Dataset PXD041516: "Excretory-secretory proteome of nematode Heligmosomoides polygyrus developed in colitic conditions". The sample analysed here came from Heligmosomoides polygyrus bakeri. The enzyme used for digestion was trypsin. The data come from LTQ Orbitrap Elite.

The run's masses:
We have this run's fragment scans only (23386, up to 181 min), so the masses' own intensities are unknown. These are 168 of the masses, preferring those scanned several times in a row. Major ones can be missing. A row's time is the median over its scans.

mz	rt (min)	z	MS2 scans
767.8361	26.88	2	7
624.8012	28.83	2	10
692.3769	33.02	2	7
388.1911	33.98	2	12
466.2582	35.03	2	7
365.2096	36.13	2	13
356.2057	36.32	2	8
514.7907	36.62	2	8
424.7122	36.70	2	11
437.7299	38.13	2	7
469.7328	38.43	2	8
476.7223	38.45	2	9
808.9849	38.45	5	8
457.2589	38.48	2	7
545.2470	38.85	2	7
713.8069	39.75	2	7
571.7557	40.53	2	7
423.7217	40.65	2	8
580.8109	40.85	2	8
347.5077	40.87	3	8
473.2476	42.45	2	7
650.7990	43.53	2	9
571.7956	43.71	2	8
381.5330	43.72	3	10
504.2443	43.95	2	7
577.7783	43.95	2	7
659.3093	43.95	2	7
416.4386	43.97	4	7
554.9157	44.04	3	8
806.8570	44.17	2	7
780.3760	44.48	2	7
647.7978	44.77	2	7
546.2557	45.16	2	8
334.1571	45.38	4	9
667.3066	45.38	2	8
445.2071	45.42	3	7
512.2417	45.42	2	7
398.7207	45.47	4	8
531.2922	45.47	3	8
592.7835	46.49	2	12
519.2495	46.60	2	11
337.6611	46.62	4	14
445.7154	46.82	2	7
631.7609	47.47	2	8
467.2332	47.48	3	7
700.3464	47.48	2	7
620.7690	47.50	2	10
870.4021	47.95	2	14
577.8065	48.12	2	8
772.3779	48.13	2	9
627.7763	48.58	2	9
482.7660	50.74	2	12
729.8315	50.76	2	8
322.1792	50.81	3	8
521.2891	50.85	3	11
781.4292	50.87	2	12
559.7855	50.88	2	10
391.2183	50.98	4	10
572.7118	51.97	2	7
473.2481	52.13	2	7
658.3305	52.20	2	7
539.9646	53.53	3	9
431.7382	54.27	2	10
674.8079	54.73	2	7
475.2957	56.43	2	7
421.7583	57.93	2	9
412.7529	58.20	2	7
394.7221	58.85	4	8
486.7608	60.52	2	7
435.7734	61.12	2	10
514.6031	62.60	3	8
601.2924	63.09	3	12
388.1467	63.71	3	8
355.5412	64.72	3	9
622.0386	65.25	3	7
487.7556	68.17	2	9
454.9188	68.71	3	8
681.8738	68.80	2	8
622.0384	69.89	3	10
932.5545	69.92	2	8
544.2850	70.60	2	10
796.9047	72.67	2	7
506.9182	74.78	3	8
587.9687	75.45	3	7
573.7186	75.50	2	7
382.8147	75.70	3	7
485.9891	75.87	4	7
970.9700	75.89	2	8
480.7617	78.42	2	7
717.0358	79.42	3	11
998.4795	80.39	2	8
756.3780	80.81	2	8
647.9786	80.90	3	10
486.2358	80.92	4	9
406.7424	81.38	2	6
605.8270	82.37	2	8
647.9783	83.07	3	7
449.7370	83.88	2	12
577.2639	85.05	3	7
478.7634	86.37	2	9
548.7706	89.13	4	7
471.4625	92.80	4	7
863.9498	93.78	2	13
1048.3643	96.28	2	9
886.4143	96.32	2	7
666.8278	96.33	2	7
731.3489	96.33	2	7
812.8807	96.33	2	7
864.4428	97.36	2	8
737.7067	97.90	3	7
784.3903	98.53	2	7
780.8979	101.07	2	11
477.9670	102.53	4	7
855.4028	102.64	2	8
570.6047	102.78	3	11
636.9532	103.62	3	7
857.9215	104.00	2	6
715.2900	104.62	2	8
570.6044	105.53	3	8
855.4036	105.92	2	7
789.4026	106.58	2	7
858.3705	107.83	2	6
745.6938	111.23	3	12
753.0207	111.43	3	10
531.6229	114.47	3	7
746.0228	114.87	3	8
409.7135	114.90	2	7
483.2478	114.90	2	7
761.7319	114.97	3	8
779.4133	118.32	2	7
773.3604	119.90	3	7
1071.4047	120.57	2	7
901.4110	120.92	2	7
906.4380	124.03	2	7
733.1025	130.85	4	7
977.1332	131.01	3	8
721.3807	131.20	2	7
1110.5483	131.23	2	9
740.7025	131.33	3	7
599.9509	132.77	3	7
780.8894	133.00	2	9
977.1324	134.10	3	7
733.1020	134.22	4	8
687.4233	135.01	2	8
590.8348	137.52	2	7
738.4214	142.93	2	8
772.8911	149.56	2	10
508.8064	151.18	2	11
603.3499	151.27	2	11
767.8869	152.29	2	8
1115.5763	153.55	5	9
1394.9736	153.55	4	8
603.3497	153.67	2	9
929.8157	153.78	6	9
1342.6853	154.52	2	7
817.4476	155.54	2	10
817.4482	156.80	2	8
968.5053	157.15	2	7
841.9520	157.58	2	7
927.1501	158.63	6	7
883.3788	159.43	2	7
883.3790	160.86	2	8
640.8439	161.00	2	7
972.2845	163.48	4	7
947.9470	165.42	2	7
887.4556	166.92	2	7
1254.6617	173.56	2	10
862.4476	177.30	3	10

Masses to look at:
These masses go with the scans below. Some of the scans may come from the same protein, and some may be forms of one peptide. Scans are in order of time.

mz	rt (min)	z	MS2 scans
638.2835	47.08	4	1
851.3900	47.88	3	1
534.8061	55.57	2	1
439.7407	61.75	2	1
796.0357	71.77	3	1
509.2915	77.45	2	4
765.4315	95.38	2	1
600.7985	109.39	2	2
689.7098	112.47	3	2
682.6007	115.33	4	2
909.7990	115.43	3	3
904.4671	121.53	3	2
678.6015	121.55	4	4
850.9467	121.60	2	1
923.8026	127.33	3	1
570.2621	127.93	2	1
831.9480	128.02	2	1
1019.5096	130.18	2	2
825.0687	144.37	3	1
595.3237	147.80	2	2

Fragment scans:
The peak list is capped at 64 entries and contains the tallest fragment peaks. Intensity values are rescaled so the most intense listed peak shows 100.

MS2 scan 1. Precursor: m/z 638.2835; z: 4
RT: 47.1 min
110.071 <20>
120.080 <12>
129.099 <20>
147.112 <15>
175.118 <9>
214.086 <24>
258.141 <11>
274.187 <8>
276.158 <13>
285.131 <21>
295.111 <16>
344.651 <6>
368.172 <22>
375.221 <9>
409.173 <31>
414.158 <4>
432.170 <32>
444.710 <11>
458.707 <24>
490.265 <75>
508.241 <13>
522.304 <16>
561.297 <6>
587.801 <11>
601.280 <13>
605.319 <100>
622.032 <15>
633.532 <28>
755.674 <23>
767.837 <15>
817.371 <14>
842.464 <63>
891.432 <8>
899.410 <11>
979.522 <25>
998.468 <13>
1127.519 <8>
Proposed peptides:
- FHHEHEVVM(+15.99)NSASHGSWGTEVR selected as M+1 [0.65]
- FHHEHEVVM(+15.99)N(+0.98)SASHGSWGTEVR [0.10]
- FHHEHEVVMNSASH(+15.99)GSWGTEVR selected as M+1 [0.10]
Source protein: Galectin (HPBE_LOCUS11953, A0A183FUQ2)
Peak identities (first sequence):
110.071 → immonium H
120.080 → immonium F
175.118 → y1+
274.187 → y2+
285.131 → b2+
344.651 → b5++
409.173 → b6++
458.707 → b7++
508.241 → b8++
561.297 → y5+
633.532 → precursor-H2O++++
755.674 → y20+++
767.837 → y14++
817.371 → y15++
891.432 → y8+

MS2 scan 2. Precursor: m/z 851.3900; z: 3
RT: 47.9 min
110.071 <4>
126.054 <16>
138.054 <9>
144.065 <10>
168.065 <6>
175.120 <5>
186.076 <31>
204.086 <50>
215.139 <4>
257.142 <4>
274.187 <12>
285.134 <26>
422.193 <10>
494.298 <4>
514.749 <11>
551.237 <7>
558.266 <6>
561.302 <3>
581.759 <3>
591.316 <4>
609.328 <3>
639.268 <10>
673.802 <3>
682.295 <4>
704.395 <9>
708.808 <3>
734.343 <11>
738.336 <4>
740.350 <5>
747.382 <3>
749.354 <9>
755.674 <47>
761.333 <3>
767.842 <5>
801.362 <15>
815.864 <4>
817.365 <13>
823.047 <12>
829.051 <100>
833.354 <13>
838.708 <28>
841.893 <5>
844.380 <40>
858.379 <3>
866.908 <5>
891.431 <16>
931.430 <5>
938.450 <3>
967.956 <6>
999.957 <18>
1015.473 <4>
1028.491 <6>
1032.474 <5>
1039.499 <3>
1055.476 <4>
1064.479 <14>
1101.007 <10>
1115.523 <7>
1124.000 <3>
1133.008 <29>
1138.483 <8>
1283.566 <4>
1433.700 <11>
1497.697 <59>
Proposed peptides:
- FHHEHEVVM(+15.99)NSASHGSWGTEVR selected as M+3 [0.99]
Source protein: Galectin (HPBE_LOCUS11953, A0A183FUQ2)
Peak identities:
110.071 → immonium H
175.120 → y1+
257.142 → a2+
274.187 → y2+
285.134 → b2+
422.193 → b3+
514.749 → y9++
551.237 → b4+
558.266 → y10++
561.302 → y5+
581.759 → b9++
682.295 → b11++
708.808 → b12-H2O++
747.382 → y6+
755.674 → y20+++
761.333 → b13++
767.842 → y14++
801.362 → y21+++
817.365 → y15++
829.051 → precursor-CH4SO+++
844.380 → precursor-H2O+++
858.379 → b15++
866.908 → y16++
891.431 → y8+
931.430 → y17++
967.956 → y18-CH4SO++
999.957 → y18++
1015.473 → b8+
1028.491 → y9+
1032.474 → y19-CH4SO++
1055.476 → y19-H2O++
1064.479 → y19++
1101.007 → y20-CH4SO++
1115.523 → y10+
1124.000 → y20-H2O++
1133.008 → y20++
1138.483 → b20++

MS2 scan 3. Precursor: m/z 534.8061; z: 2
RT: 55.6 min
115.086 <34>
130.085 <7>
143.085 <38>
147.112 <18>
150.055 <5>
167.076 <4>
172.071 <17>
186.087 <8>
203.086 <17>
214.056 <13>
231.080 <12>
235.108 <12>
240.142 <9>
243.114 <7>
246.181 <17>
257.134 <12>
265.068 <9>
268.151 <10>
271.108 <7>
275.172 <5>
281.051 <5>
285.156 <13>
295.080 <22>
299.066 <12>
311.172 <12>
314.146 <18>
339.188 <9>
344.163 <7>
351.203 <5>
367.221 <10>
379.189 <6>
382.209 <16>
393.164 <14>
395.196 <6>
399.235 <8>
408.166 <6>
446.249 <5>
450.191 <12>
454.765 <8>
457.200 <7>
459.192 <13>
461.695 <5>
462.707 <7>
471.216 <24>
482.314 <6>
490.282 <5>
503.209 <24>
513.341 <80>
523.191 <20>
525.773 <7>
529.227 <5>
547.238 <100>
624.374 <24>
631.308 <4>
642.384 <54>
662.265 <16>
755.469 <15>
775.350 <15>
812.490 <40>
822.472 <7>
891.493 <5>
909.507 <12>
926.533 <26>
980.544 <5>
Proposed peptides:
- AANGIEPGIVK [0.99]
Source protein: Calponin-homology (CH) domain-containing protein (HPBE_LOCUS17344, A0A183G6K9)
Peak identities:
115.086 → a2+
130.085 → y1-NH3+
147.112 → y1+
246.181 → y2+
285.156 → internal NGI
314.146 → b4+
454.765 → y9-H2O++
490.282 → y10-H2O++
513.341 → y5+
624.374 → y6-H2O+
642.384 → y6+
755.469 → y7+
812.490 → y8+
909.507 → y9-NH3+
926.533 → y9+
980.544 → y10-NH3+

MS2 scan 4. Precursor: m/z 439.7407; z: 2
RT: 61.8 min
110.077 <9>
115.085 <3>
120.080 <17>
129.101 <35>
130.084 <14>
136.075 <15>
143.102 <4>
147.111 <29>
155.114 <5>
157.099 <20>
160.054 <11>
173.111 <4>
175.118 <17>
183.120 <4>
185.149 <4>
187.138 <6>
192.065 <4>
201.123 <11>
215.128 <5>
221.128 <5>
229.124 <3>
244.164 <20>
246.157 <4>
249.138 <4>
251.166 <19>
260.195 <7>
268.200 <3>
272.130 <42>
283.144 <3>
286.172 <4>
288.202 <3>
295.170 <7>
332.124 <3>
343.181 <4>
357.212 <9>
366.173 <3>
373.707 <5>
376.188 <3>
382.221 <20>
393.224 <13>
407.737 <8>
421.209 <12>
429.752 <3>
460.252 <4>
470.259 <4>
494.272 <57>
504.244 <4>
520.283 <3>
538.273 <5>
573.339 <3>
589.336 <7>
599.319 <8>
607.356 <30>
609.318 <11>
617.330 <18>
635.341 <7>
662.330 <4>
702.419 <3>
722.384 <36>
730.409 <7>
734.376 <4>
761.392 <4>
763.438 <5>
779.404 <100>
Proposed peptides:
- VGDITFAR [0.99]
Source protein: Lipase_3 domain-containing protein (HPBE_LOCUS8983, A0A183FNC2)
Peak identities:
120.080 → immonium F
129.101 → a2+
157.099 → b2+
175.118 → y1+
246.157 → y2+
393.224 → y3+
494.272 → y4+
607.356 → y5+
722.384 → y6+
761.392 → y7-H2O+
779.404 → y7+

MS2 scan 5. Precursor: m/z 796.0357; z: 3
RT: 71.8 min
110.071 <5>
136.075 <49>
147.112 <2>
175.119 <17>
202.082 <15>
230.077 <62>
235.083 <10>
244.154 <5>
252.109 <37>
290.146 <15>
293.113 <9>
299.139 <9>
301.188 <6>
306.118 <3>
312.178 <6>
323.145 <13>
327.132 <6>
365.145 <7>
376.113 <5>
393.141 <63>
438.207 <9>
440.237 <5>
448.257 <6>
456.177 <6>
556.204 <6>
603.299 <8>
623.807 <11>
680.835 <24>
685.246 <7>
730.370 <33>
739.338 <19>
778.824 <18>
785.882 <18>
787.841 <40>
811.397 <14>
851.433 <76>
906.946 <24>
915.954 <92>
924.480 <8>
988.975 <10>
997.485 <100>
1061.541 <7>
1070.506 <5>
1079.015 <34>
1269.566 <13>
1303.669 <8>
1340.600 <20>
Proposed peptides:
- NDYYEIEVNGQHLAHYQHR [0.99]
Source protein: Galectin (HPBE_LOCUS11953, A0A183FUQ2)
Peak identities:
110.071 → immonium H
136.075 → immonium Y
175.119 → y1+
202.082 → a2+
230.077 → b2+
293.113 → internal YE
299.139 → internal YY-CO
312.178 → y2+
323.145 → internal GQH
327.132 → internal YY
365.145 → a3+
376.113 → b3-NH3+
393.141 → b3+
440.237 → y3+
456.177 → internal YYE
556.204 → b4+
603.299 → y4+
623.807 → y10++
680.835 → y11++
685.246 → b5+
730.370 → y12++
785.882 → y13-H2O++
811.397 → y6+
851.433 → y14++
906.946 → y15-H2O++
915.954 → y15++
924.480 → y7+
988.975 → y16-NH3++
997.485 → y16++
1061.541 → y8+
1070.506 → y17-NH3++
1079.015 → y17++

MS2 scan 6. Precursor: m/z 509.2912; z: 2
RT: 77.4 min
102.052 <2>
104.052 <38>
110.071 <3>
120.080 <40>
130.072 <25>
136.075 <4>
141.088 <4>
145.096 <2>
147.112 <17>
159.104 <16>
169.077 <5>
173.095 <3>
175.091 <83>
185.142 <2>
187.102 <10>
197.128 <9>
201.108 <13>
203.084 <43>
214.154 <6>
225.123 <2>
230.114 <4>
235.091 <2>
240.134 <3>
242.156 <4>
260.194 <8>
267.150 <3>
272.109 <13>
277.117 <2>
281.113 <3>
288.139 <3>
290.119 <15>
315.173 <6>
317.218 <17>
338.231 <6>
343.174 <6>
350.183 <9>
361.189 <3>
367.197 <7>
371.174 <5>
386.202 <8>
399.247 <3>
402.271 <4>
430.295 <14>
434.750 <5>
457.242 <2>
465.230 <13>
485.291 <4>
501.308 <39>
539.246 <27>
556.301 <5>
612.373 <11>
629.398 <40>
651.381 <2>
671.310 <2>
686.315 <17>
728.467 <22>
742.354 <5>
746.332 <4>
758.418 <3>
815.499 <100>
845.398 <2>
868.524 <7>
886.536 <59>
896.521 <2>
Proposed peptides:
- MASVQALGLK [0.99]
Source protein: Galectin (HPBE_LOCUS11953, A0A183FUQ2)
Peak identities:
104.052 → immonium M
147.112 → y1+
175.091 → a2+
203.084 → b2+
260.194 → y2+
272.109 → b3-H2O+
290.119 → b3+
317.218 → y3+
371.174 → b4-H2O+
386.202 → internal ASVQ
399.247 → y8-H2O++
612.373 → y6-NH3+
629.398 → y6+
728.467 → y7+
815.499 → y8+
868.524 → y9-H2O+
886.536 → y9+

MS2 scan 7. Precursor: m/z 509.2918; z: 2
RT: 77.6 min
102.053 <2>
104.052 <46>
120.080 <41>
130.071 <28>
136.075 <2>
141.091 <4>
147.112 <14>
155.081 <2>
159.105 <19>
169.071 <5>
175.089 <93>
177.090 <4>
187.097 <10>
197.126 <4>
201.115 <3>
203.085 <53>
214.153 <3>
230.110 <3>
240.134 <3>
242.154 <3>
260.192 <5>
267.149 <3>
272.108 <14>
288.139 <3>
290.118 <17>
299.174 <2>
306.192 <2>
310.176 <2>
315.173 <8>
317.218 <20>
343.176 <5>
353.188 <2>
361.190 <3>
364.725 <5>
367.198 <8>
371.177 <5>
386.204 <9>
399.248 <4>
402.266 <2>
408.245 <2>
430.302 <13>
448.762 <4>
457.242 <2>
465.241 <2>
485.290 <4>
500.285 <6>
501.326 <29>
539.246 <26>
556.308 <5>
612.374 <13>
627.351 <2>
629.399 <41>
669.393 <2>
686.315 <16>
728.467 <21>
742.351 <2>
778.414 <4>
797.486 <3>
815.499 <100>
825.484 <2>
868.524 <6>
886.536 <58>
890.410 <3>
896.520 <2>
Same precursor as scan 6 and at about the same time. Shared peaks include scan 6's b2+, b3+, y1+, y3+, y6+, y7+, y8+ and y9+.
Proposed peptides:
- MASVQALGLK [0.99]
Source protein: Galectin (HPBE_LOCUS11953, A0A183FUQ2)
Peak identities:
104.052 → immonium M
147.112 → y1+
175.089 → a2+
203.085 → b2+
272.108 → b3-H2O+
290.118 → b3+
317.218 → y3+
371.177 → b4-H2O+
386.204 → internal ASVQ
399.248 → y8-H2O++
430.302 → y4+
500.285 → precursor-H2O++
612.374 → y6-NH3+
629.399 → y6+
728.467 → y7+
797.486 → y8-H2O+
815.499 → y8+
868.524 → y9-H2O+
886.536 → y9+

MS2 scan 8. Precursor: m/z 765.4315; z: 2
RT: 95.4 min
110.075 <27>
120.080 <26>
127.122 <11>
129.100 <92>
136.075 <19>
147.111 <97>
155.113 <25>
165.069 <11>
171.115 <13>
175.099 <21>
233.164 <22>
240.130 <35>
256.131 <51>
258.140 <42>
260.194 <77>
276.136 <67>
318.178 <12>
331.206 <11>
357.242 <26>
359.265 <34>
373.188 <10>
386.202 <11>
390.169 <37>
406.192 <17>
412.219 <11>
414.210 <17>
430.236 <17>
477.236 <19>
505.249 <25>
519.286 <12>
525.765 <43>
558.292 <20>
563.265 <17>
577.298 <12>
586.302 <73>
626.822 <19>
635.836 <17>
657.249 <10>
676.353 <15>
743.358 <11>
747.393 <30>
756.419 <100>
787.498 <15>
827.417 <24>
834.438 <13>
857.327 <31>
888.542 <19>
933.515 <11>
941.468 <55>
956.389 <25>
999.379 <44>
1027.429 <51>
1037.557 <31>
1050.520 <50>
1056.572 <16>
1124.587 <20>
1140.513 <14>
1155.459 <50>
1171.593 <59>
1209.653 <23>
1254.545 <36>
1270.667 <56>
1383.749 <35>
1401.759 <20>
Proposed peptides:
- KEGAQQTSLLDVLK [0.99]
Source protein: Tropomyosin (HPBE_LOCUS6440, A0A3P8AUN4)
Peak identities:
147.111 → y1+
240.130 → b2-H2O+
258.140 → b2+
260.194 → y2+
359.265 → y3+
386.202 → b4+
577.298 → b11-H2O++
586.302 → b11++
626.822 → b12-H2O++
635.836 → b12++
743.358 → b7+
756.419 → precursor-H2O++
787.498 → y7+
888.542 → y8+
1056.572 → b10+
1171.593 → b11+
1270.667 → b12+
1383.749 → b13+
1401.759 → y13+

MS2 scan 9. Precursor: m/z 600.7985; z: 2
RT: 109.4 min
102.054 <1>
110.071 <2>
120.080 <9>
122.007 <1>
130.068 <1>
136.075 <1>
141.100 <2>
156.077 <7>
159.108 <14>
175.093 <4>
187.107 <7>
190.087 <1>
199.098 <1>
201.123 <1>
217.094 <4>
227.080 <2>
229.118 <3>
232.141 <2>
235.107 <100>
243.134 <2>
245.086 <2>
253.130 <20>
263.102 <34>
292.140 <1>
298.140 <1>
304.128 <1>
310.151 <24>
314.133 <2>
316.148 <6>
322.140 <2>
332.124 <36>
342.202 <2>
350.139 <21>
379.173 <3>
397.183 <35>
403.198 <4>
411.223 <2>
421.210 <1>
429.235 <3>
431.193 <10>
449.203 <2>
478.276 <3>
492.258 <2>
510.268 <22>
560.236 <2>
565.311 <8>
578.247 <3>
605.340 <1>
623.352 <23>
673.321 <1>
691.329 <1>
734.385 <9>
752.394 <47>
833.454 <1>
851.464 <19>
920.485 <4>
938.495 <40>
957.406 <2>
Proposed peptides:
- DFSVELLSGPH [0.99]
Source protein: Galectin (HPBE_LOCUS11953, A0A183FUQ2)
Peak identities:
102.054 → immonium E
110.071 → immonium H
120.080 → immonium F
156.077 → y1+
187.107 → internal SV
201.123 → internal LS
229.118 → internal VE
235.107 → a2+
243.134 → internal EL
253.130 → y2+
263.102 → b2+
292.140 → y3-H2O+
298.140 → internal SVE-H2O
310.151 → y3+
316.148 → internal SVE
322.140 → a3+
332.124 → b3-H2O+
342.202 → internal VEL
350.139 → b3+
379.173 → y4-H2O+
397.183 → y4+
421.210 → a4+
429.235 → internal SVEL
431.193 → b4-H2O+
449.203 → b4+
492.258 → y5-H2O+
510.268 → y5+
560.236 → b5-H2O+
578.247 → b5+
605.340 → y6-H2O+
623.352 → y6+
673.321 → b6-H2O+
691.329 → b6+
734.385 → y7-H2O+
752.394 → y7+
833.454 → y8-H2O+
851.464 → y8+
920.485 → y9-H2O+
938.495 → y9+

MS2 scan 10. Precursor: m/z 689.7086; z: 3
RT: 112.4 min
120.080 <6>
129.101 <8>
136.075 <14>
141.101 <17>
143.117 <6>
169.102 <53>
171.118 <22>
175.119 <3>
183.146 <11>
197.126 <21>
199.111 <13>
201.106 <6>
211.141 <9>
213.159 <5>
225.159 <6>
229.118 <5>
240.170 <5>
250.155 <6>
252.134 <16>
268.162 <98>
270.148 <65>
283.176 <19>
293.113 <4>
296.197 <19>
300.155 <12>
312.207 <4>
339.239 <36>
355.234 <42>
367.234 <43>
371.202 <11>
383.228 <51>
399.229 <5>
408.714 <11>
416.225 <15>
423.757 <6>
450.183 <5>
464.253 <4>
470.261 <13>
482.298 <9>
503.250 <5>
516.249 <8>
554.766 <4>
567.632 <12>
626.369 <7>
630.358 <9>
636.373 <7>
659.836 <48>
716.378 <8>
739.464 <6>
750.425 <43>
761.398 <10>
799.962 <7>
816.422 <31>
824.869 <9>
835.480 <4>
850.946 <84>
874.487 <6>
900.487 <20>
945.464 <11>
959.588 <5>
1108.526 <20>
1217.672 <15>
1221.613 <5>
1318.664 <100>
Proposed peptides:
- APVVPTAIPIYEPLRPGC(+45.99)K [0.99]
Source protein: Galectin (HPBE_LOCUS11953, A0A183FUQ2)
Peak identities:
129.101 → y1-H2O+
136.075 → immonium Y
141.101 → a2+
240.170 → a3+
250.155 → b3-H2O+
268.162 → b3+
293.113 → internal YE
296.197 → internal PVV
339.239 → a4+
367.234 → b4+
383.228 → internal PTAI
408.714 → y7++
450.183 → y4+
503.250 → internal PIYE
554.766 → y9++
636.373 → b7+
659.836 → y11++
716.378 → y12++
816.422 → y7+
850.946 → y15++
900.487 → y16++
945.464 → y8+
959.588 → b10+
1108.526 → y9+
1221.613 → y10+
1318.664 → y11+

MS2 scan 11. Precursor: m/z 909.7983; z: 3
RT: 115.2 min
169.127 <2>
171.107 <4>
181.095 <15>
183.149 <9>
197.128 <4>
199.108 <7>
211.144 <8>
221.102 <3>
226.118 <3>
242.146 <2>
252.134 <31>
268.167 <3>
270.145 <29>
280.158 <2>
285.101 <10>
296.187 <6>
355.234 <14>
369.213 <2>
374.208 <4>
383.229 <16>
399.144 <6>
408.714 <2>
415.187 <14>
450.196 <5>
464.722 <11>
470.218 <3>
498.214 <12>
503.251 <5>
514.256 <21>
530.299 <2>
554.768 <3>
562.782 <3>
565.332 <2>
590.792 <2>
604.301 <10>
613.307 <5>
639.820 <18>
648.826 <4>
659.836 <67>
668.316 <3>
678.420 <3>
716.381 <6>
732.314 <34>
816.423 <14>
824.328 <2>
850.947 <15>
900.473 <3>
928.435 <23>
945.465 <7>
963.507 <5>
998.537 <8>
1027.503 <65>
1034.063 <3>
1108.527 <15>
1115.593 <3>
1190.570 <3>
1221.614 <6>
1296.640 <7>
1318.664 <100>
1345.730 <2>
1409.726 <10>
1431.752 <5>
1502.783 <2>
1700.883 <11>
Compared with scan 10, this peptide measures about 660.27 Da heavier. Recurring here: that scan's y9+, y9++, y10+, y11+, y11++, y12++, y15++ and y16++. Shifted by that mass: that scan's b3+ to 928.435 (b8+ here), b4+ to 1027.503 (b9+ here), b7+ to 1296.640 (b12+ here).
Proposed peptides:
- M(+15.99)HNVYAPVVPTAIPIYEPLRPGC(+45.99)K [0.99]
Source protein: Galectin (HPBE_LOCUS11953, A0A183FUQ2)
Peak identities:
183.149 → internal IP-CO
197.128 → internal PV
199.108 → internal PT
211.144 → internal IP
221.102 → b2-CH4SO+
252.134 → internal PTA-H2O
268.167 → internal APV
270.145 → internal PTA
285.101 → b2+
369.213 → internal VPTA
374.208 → internal PIY
383.229 → internal PTAI
399.144 → b3+
408.714 → y7++
415.187 → b7++
464.722 → b8++
470.218 → a4+
498.214 → b4+
503.251 → internal PIYE
514.256 → b9++
554.768 → y9++
562.782 → b10++
565.332 → internal PVVPTA
604.301 → b11-H2O++
613.307 → b11++
639.820 → b12-H2O++
648.826 → b12++
659.836 → y11++
668.316 → b6-CH4SO+
716.381 → y12++
732.314 → b6+
816.423 → y7+
850.947 → y15++
900.473 → y16++
928.435 → b8+
945.465 → y8+
963.507 → b9-CH4SO+
998.537 → y18++
1027.503 → b9+
1034.063 → y19++
1108.527 → y9+
1115.593 → y20++
1221.614 → y10+
1296.640 → b12+
1318.664 → y11+
1345.730 → b13-CH4SO+
1409.726 → b13+
1431.752 → y12+
1502.783 → y13+
1700.883 → y15+

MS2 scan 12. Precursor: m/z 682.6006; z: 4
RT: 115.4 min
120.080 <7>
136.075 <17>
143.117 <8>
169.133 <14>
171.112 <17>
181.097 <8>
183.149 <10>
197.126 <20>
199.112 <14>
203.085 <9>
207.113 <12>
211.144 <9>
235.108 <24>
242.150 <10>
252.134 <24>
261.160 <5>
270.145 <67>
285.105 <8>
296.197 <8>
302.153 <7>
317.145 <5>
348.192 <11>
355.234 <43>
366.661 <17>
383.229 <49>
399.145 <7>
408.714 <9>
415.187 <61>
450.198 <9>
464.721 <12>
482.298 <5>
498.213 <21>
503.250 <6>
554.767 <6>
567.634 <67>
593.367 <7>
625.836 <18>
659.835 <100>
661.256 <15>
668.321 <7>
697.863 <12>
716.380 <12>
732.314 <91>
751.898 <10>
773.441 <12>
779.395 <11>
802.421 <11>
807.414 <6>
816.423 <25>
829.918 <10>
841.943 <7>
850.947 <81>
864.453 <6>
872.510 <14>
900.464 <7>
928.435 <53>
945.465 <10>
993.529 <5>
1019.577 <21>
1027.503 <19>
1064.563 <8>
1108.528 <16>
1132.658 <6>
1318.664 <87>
Same neutral mass as scan 11, in a different charge state and at about the same time. Recurring here: that scan's y7++, y8+, y9+, y9++, y11+, y11++, y12++ and y15++.
Proposed peptides:
- M(+15.99)HNVYAPVVPTAIPIYEPLRPGC(+45.99)K [0.99]
Source protein: Galectin (HPBE_LOCUS11953, A0A183FUQ2)
Peak identities:
136.075 → immonium Y
183.149 → internal IP-CO
207.113 → internal YA-CO
211.144 → internal IP
235.108 → internal YA
252.134 → internal PTA-H2O
270.145 → internal PTA
285.105 → b2+
296.197 → internal PVV
366.661 → b6++
383.229 → internal PTAI
399.145 → b3+
408.714 → y7++
415.187 → b7++
464.721 → b8++
498.213 → b4+
503.250 → internal PIYE
554.767 → y9++
567.634 → y15+++
593.367 → internal PTAIPI
659.835 → y11++
716.380 → y12++
732.314 → b6+
751.898 → y13++
802.421 → y14++
816.423 → y7+
841.943 → y15-H2O++
850.947 → y15++
928.435 → b8+
945.465 → y8+
1027.503 → b9+
1108.528 → y9+
1318.664 → y11+

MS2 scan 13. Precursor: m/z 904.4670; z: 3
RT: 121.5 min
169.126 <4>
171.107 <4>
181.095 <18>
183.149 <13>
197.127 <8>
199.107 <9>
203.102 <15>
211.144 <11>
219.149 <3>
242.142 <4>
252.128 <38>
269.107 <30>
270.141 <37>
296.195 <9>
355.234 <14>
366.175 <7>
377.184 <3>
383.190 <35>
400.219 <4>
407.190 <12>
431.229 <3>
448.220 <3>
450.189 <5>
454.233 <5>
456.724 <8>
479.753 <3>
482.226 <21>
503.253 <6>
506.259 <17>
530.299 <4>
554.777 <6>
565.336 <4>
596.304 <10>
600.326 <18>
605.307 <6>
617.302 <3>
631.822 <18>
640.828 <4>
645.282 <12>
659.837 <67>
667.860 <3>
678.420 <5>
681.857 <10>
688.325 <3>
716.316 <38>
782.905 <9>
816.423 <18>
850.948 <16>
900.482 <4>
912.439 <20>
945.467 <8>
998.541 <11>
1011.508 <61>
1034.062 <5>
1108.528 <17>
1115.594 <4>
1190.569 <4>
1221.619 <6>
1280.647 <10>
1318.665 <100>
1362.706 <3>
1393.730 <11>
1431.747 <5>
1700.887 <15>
Compared with scan 11, this peptide measures about 15.99 Da lighter. Recurring here: that scan's y11++, y12+, y15+, y15++, y16++, y18++, y19++ and y20++. Shifted by that mass, divided by the ion's charge: scan 11's b2+ to 269.107, b6+ to 716.316, b7++ to 407.190, b8+ to 912.439, b8++ to 456.724.
Proposed peptides:
- MHNVYAPVVPTAIPIYEPLRPGC(+45.99)K [0.99]
Source protein: Galectin (HPBE_LOCUS11953, A0A183FUQ2)
Peak identities:
183.149 → internal IP-CO
197.127 → internal PV
199.107 → internal PT
211.144 → internal IP
269.107 → b2+
296.195 → internal PVV
377.184 → internal NVY
407.190 → b7++
431.229 → internal VYAP
448.220 → internal NVYA
450.189 → y4+
456.724 → b8++
503.253 → internal PIYE
506.259 → b9++
565.336 → internal PVVPTA
596.304 → b11-H2O++
605.307 → b11++
631.822 → b12-H2O++
640.828 → b12++
645.282 → b5+
659.837 → y11++
688.325 → a6+
716.316 → b6+
816.423 → y7+
850.948 → y15++
900.482 → y16++
912.439 → b8+
945.467 → y8+
998.541 → y18++
1011.508 → b9+
1034.062 → y19++
1108.528 → y9+
1115.594 → y20++
1221.619 → y10+
1280.647 → b12+
1318.665 → y11+
1393.730 → b13+
1431.747 → y12+
1700.887 → y15+

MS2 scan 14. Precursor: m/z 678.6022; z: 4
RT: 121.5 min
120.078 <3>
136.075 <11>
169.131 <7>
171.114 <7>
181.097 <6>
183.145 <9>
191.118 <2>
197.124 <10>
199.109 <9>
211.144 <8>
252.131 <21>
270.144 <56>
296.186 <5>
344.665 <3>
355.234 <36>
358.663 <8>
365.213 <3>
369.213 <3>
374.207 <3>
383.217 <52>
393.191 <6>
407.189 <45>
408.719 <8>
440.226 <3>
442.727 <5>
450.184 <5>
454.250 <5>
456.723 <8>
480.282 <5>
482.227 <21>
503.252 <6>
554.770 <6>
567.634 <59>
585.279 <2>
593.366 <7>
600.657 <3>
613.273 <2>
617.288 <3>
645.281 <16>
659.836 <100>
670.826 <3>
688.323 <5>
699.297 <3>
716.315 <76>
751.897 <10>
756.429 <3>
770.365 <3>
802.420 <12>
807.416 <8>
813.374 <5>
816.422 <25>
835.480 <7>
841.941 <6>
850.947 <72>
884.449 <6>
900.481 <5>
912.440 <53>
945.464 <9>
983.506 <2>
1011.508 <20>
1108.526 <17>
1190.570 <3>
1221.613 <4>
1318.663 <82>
Same neutral mass as scan 13, at another charge and at about the same time. Shared peaks include scan 13's y7+, y8+, y9+, y10+, y11+, y11++, y15++ and y16++.
Proposed peptides:
- MHNVYAPVVPTAIPIYEPLRPGC(+45.99)K [0.99]
Source protein: Galectin (HPBE_LOCUS11953, A0A183FUQ2)
Peak identities:
136.075 → immonium Y
171.114 → internal PT-CO
181.097 → internal PT-H2O
199.109 → internal PT
211.144 → internal IP
270.144 → internal PTA
358.663 → b6++
369.213 → internal VPTA
374.207 → internal PIY
407.189 → b7++
408.719 → y7++
440.226 → y11+++
450.184 → y4+
456.723 → b8++
480.282 → internal PTAIP
503.252 → internal PIYE
554.770 → y9++
567.634 → y15+++
593.366 → internal PTAIPI
600.657 → y16+++
617.288 → a5+
645.281 → b5+
659.836 → y11++
688.323 → a6+
699.297 → b6-NH3+
716.315 → b6+
751.897 → y13++
802.420 → y14++
813.374 → b7+
816.422 → y7+
841.941 → y15-H2O++
850.947 → y15++
884.449 → a8+
900.481 → y16++
912.440 → b8+
945.464 → y8+
1011.508 → b9+
1108.526 → y9+
1221.613 → y10+
1318.663 → y11+

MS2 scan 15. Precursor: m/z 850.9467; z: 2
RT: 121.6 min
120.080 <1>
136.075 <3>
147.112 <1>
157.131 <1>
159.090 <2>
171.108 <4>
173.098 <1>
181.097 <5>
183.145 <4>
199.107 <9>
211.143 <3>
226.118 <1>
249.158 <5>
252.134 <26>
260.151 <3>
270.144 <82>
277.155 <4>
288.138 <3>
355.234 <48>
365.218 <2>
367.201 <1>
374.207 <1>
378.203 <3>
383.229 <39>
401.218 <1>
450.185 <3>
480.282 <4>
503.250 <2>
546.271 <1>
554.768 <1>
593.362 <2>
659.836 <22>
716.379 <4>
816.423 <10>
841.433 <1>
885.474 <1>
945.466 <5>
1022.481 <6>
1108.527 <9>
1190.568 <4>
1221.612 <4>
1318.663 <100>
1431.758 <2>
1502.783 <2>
Relative to scan 10, the neutral mass is about 366.23 Da lighter. Recurring here: scan 10's y7+, y8+, y9+, y9++, y10+, y11+, y11++ and y12++. Moved by the same mass: scan 10's b7+ to 270.144 (b3+ here), b10+ to 593.362 (b6+ here).
Proposed peptides:
- PTAIPIYEPLRPGC(+45.99)K [0.99]
Source protein: Galectin (HPBE_LOCUS11953, A0A183FUQ2)
Peak identities:
136.075 → immonium Y
147.112 → y1+
181.097 → b2-H2O+
199.107 → b2+
211.143 → internal IP
249.158 → internal IY-CO
252.134 → b3-H2O+
270.144 → b3+
277.155 → internal IY
355.234 → a4+
365.218 → b4-H2O+
374.207 → internal PIY
383.229 → b4+
450.185 → y4+
480.282 → b5+
503.250 → internal PIYE
554.768 → y9++
593.362 → b6+
659.836 → y11++
716.379 → y12++
816.423 → y7+
885.474 → b8+
945.466 → y8+
1108.527 → y9+
1221.612 → y10+
1318.663 → y11+
1431.758 → y12+
1502.783 → y13+

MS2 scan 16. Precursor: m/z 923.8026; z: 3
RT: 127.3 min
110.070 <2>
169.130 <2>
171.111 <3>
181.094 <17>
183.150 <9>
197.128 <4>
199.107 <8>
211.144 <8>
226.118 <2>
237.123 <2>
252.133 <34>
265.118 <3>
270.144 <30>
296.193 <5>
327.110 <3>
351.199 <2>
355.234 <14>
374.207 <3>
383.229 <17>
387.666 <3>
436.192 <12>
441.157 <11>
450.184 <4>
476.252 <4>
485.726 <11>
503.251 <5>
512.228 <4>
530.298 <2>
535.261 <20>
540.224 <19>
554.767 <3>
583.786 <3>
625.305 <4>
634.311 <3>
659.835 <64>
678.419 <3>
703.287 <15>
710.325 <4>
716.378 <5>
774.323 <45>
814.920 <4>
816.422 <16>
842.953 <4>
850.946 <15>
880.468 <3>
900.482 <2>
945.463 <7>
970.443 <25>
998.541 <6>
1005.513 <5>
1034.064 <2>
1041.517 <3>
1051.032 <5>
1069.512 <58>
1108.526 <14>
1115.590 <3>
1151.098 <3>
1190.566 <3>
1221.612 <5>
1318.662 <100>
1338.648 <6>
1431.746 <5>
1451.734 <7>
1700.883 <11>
Compared with scan 12, the neutral mass is about 42.01 Da heavier. The peaks in common include scan 12's y7+, y8+, y9+, y9++, y11+, y11++, y12++ and y15++. Moved by the same mass, divided by the ion's charge: scan 12's b2+ to 327.110, b3+ to 441.157, b4+ to 540.224, b6+ to 774.323, b6++ to 387.666.
Proposed peptides:
- (+42.01)-M(+15.99)HNVYAPVVPTAIPIYEPLRPGC(+45.99)K [0.99]
Source protein: Galectin (HPBE_LOCUS11953, A0A183FUQ2)
Peak identities:
110.070 → immonium H
171.111 → internal PT-CO
183.150 → internal IP-CO
197.128 → internal PV
199.107 → internal PT
211.144 → internal IP
252.133 → internal PTA-H2O
270.144 → internal PTA
327.110 → b2+
374.207 → internal PIY
383.229 → internal PTAI
387.666 → b6++
436.192 → b7++
441.157 → b3+
450.184 → y4+
485.726 → b8++
503.251 → internal PIYE
512.228 → a4+
535.261 → b9++
540.224 → b4+
554.767 → y9++
583.786 → b10++
625.305 → b11-H2O++
634.311 → b11++
659.835 → y11++
703.287 → b5+
710.325 → b6-CH4SO+
716.378 → y12++
774.323 → b6+
816.422 → y7+
850.946 → y15++
900.482 → y16++
945.463 → y8+
970.443 → b8+
998.541 → y18++
1005.513 → b9-CH4SO+
1034.064 → y19++
1041.517 → a9+
1069.512 → b9+
1108.526 → y9+
1115.590 → y20++
1221.612 → y10+
1318.662 → y11+
1338.648 → b12+
1431.746 → y12+
1451.734 → b13+
1700.883 → y15+

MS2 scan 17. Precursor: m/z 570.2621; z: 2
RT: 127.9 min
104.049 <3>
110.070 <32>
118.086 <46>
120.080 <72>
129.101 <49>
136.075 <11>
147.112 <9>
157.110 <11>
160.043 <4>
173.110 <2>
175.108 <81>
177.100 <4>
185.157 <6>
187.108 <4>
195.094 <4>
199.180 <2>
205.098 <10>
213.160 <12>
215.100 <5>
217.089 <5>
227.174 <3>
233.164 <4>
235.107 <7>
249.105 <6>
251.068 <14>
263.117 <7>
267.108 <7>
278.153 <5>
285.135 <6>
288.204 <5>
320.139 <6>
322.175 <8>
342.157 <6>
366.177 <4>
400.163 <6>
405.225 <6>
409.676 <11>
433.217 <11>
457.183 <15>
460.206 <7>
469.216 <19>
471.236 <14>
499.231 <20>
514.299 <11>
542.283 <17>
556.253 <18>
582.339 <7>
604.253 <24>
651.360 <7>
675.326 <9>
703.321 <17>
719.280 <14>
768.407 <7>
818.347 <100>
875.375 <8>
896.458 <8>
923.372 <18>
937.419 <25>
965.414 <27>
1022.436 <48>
Proposed peptides:
- VDFHGFDFGV [0.99]
Source protein: Galectin (HPBE_LOCUS11953, A0A183FUQ2)
Peak identities:
110.070 → immonium H
118.086 → y1+
120.080 → immonium F
175.108 → y2+
177.100 → internal GF-CO
187.108 → a2+
205.098 → internal GF
215.100 → b2+
285.135 → internal FH
322.175 → y3+
342.157 → internal FHG
400.163 → internal DFH
409.676 → b7++
457.183 → internal DFHG
471.236 → a4+
499.231 → b4+
556.253 → b5+
675.326 → a6+
703.321 → b6+
818.347 → b7+
937.419 → a8+
965.414 → b8+
1022.436 → b9+

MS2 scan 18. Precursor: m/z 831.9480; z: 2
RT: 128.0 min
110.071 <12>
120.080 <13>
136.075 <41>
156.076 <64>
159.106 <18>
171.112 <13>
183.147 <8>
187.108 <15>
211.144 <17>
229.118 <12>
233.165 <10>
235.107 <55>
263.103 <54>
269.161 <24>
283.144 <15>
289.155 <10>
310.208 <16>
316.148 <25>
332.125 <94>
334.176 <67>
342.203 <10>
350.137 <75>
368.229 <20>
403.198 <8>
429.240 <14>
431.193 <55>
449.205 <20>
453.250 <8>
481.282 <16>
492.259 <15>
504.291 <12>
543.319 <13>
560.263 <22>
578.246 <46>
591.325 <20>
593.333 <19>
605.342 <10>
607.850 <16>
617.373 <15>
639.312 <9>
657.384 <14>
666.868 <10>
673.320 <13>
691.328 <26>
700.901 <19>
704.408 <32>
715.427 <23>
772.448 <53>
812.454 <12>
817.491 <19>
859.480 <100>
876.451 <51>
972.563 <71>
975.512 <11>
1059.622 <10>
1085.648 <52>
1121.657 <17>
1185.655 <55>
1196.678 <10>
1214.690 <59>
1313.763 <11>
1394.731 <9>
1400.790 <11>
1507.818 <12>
Relative to scan 9, this peptide measures about 462.30 Da heavier. Shared peaks include scan 9's b2+, b3+, b4+, b5+, b6+ and y1+. Shifted by that mass: scan 9's y2+ to 715.427 (y6+ here), y3+ to 772.448 (y7+ here), y4+ to 859.480 (y8+ here), y5+ to 972.563 (y9+ here), y6+ to 1085.648 (y10+ here).
Proposed peptides:
- DFSVELLSGPHIVLH [0.99]
Source protein: Galectin (HPBE_LOCUS11953, A0A183FUQ2)
Peak identities:
110.071 → immonium H
120.080 → immonium F
156.076 → y1+
187.108 → internal SV
229.118 → internal VE
235.107 → a2+
263.103 → b2+
269.161 → y2+
316.148 → internal SVE
332.125 → b3-H2O+
334.176 → internal FSV
342.203 → internal VEL
350.137 → b3+
368.229 → y3+
431.193 → b4-H2O+
449.205 → b4+
578.246 → b5+
607.850 → y11++
657.384 → y12++
673.320 → b6-H2O+
691.328 → b6+
700.901 → y13++
715.427 → y6+
772.448 → y7+
859.480 → y8+
972.563 → y9+
1085.648 → y10+
1196.678 → y11-H2O+
1214.690 → y11+
1313.763 → y12+
1394.731 → b13+
1400.790 → y13+
1507.818 → b14+

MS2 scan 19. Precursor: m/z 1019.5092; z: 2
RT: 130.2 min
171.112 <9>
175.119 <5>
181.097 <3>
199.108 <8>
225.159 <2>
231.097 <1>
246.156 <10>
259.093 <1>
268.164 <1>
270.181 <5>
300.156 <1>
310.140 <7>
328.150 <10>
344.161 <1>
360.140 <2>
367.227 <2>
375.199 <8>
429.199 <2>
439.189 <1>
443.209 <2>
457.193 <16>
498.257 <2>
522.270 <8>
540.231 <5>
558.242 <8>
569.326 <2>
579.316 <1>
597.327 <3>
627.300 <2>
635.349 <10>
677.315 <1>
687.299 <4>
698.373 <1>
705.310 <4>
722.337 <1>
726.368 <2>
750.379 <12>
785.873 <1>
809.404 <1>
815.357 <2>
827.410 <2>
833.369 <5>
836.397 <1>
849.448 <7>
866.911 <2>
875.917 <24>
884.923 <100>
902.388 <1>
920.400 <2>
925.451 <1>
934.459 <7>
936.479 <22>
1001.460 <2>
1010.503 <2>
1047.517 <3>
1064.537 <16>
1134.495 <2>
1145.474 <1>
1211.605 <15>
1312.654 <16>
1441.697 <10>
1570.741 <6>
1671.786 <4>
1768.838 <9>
Proposed peptides:
- LGVPTEETFQSVDLFEAR [0.99]
Source protein: Calponin-homology (CH) domain-containing protein (HPBE_LOCUS17344, A0A183G6K9)
Peak identities:
171.112 → b2+
175.119 → y1+
181.097 → internal PT-H2O
199.108 → internal PT
231.097 → internal TE
246.156 → y2+
259.093 → internal EE
270.181 → b3+
310.140 → internal PTE-H2O
328.150 → internal PTE
360.140 → internal TEE
375.199 → y3+
457.193 → internal PTEE
522.270 → y4+
558.242 → internal PTEET
569.326 → a6+
579.316 → b6-H2O+
597.327 → b6+
635.349 → y5+
698.373 → a7+
705.310 → internal PTEETF
726.368 → b7+
750.379 → y6+
785.873 → y13++
809.404 → b8-H2O+
827.410 → b8+
836.397 → y14++
849.448 → y7+
875.917 → y15-H2O++
884.923 → y15++
925.451 → y16-H2O++
934.459 → y16++
936.479 → y8+
1010.503 → precursor-H2O++
1047.517 → y9-NH3+
1064.537 → y9+
1211.605 → y10+
1312.654 → y11+
1441.697 → y12+
1570.741 → y13+
1671.786 → y14+
1768.838 → y15+

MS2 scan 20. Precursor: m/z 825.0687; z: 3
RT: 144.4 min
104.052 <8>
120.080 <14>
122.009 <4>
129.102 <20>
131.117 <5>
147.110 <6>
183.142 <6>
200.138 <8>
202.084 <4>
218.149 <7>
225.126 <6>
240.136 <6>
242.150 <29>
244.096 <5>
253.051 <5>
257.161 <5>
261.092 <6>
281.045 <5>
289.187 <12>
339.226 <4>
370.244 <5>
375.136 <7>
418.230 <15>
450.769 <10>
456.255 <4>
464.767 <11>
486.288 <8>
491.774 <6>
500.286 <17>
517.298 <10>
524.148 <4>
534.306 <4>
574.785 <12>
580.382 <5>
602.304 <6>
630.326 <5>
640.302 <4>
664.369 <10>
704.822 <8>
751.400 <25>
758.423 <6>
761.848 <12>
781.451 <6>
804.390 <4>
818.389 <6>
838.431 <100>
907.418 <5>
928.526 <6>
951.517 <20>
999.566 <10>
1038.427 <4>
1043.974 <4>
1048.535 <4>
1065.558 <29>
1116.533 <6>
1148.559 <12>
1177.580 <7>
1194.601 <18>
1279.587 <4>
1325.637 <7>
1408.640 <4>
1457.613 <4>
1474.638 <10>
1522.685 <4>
Proposed peptides:
- IQKPISNFAC(+45.99)MENISSFVEAAK [0.99]
Source protein: Calponin-homology (CH) domain-containing protein (HPBE_LOCUS17344, A0A183G6K9)
Peak identities:
104.052 → immonium M
120.080 → immonium F
129.102 → y1-H2O+
200.138 → y2-H2O+
202.084 → internal SN
218.149 → y2+
225.126 → b2-NH3+
242.150 → b2+
253.051 → internal C(+45.99)M-CO
257.161 → internal QK
261.092 → internal ME
281.045 → internal C(+45.99)M
289.187 → y3+
370.244 → b3+
375.136 → internal MEN
418.230 → y4+
456.255 → b8-NH3++
464.767 → b8++
491.774 → b9-NH3++
500.286 → b9++
517.298 → y5+
574.785 → b10++
580.382 → b5+
630.326 → internal PISNFA
640.302 → b11++
664.369 → y6+
704.822 → b12++
751.400 → y7+
761.848 → b13++
781.451 → b7+
818.389 → b14++
838.431 → y8+
928.526 → b8+
951.517 → y9+
999.566 → b9+
1043.974 → y19-NH3++
1048.535 → y10-NH3+
1065.558 → y10+
1116.533 → y20++
1148.559 → b10+
1177.580 → y11-NH3+
1194.601 → y11+
1279.587 → b11+
1325.637 → y12+
1408.640 → b12+
1457.613 → y13-NH3+
1474.638 → y13+
1522.685 → b13+

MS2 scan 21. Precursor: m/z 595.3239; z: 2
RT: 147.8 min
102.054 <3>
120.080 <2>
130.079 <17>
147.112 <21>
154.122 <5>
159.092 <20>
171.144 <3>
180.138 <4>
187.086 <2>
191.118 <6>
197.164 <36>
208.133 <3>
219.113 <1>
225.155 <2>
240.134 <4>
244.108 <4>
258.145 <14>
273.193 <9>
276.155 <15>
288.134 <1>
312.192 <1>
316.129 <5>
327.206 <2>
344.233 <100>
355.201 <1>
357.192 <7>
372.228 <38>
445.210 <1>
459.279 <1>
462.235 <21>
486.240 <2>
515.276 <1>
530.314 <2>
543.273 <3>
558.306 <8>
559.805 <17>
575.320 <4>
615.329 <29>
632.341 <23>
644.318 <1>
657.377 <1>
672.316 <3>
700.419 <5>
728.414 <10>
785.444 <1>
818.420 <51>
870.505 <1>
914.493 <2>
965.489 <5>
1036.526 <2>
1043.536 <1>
Proposed peptides: not identified

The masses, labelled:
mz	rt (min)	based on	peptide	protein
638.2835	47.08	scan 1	FHHEHEVVM(+15.99)NSASHGSWGTEVR selected as M+1 (modification uncertain)	Galectin (A0A183FUQ2)
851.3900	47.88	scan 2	FHHEHEVVM(+15.99)NSASHGSWGTEVR selected as M+3	Galectin (A0A183FUQ2)
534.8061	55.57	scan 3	AANGIEPGIVK	Calponin-homology (CH) domain-containing protein (A0A183G6K9)
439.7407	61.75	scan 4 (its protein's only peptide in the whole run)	VGDITFAR	Lipase_3 domain-containing protein (A0A183FNC2) (rests on one peptide)
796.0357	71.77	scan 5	NDYYEIEVNGQHLAHYQHR	Galectin (A0A183FUQ2)
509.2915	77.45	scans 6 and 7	MASVQALGLK	Galectin (A0A183FUQ2)
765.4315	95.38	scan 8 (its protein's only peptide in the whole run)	KEGAQQTSLLDVLK	Tropomyosin (A0A3P8AUN4) (rests on one peptide)
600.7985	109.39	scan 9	DFSVELLSGPH	Galectin (A0A183FUQ2)
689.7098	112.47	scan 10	APVVPTAIPIYEPLRPGC(+45.99)K	Galectin (A0A183FUQ2)
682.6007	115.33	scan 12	M(+15.99)HNVYAPVVPTAIPIYEPLRPGC(+45.99)K	Galectin (A0A183FUQ2)
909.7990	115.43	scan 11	M(+15.99)HNVYAPVVPTAIPIYEPLRPGC(+45.99)K	Galectin (A0A183FUQ2)
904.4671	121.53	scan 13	MHNVYAPVVPTAIPIYEPLRPGC(+45.99)K	Galectin (A0A183FUQ2)
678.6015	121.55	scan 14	MHNVYAPVVPTAIPIYEPLRPGC(+45.99)K	Galectin (A0A183FUQ2)
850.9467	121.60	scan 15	PTAIPIYEPLRPGC(+45.99)K	Galectin (A0A183FUQ2)
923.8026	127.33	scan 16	(+42.01)-M(+15.99)HNVYAPVVPTAIPIYEPLRPGC(+45.99)K	Galectin (A0A183FUQ2)
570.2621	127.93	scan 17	VDFHGFDFGV	Galectin (A0A183FUQ2)
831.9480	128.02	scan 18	DFSVELLSGPHIVLH	Galectin (A0A183FUQ2)
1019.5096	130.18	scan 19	LGVPTEETFQSVDLFEAR	Calponin-homology (CH) domain-containing protein (A0A183G6K9)
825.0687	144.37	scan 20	IQKPISNFAC(+45.99)MENISSFVEAAK	Calponin-homology (CH) domain-containing protein (A0A183G6K9)
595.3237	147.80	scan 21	not assigned	-

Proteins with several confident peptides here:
- Scans 1, 2, 5, 6, 7, 9, 10, 11, 12, 13, 14, 15, 16, 17 and 18: 9 peptides of Galectin (HPBE_LOCUS11953, A0A183FUQ2). These scans cover residues 1-24, 38-52, 57-78, 97-115, 118-127 and 135-144 of its 151 residues.
- Scans 3, 19 and 20: 3 peptides of Calponin-homology (CH) domain-containing protein (HPBE_LOCUS17344, A0A183G6K9). These scans cover residues 11-21, 23-44 and 46-63 of its 89 residues.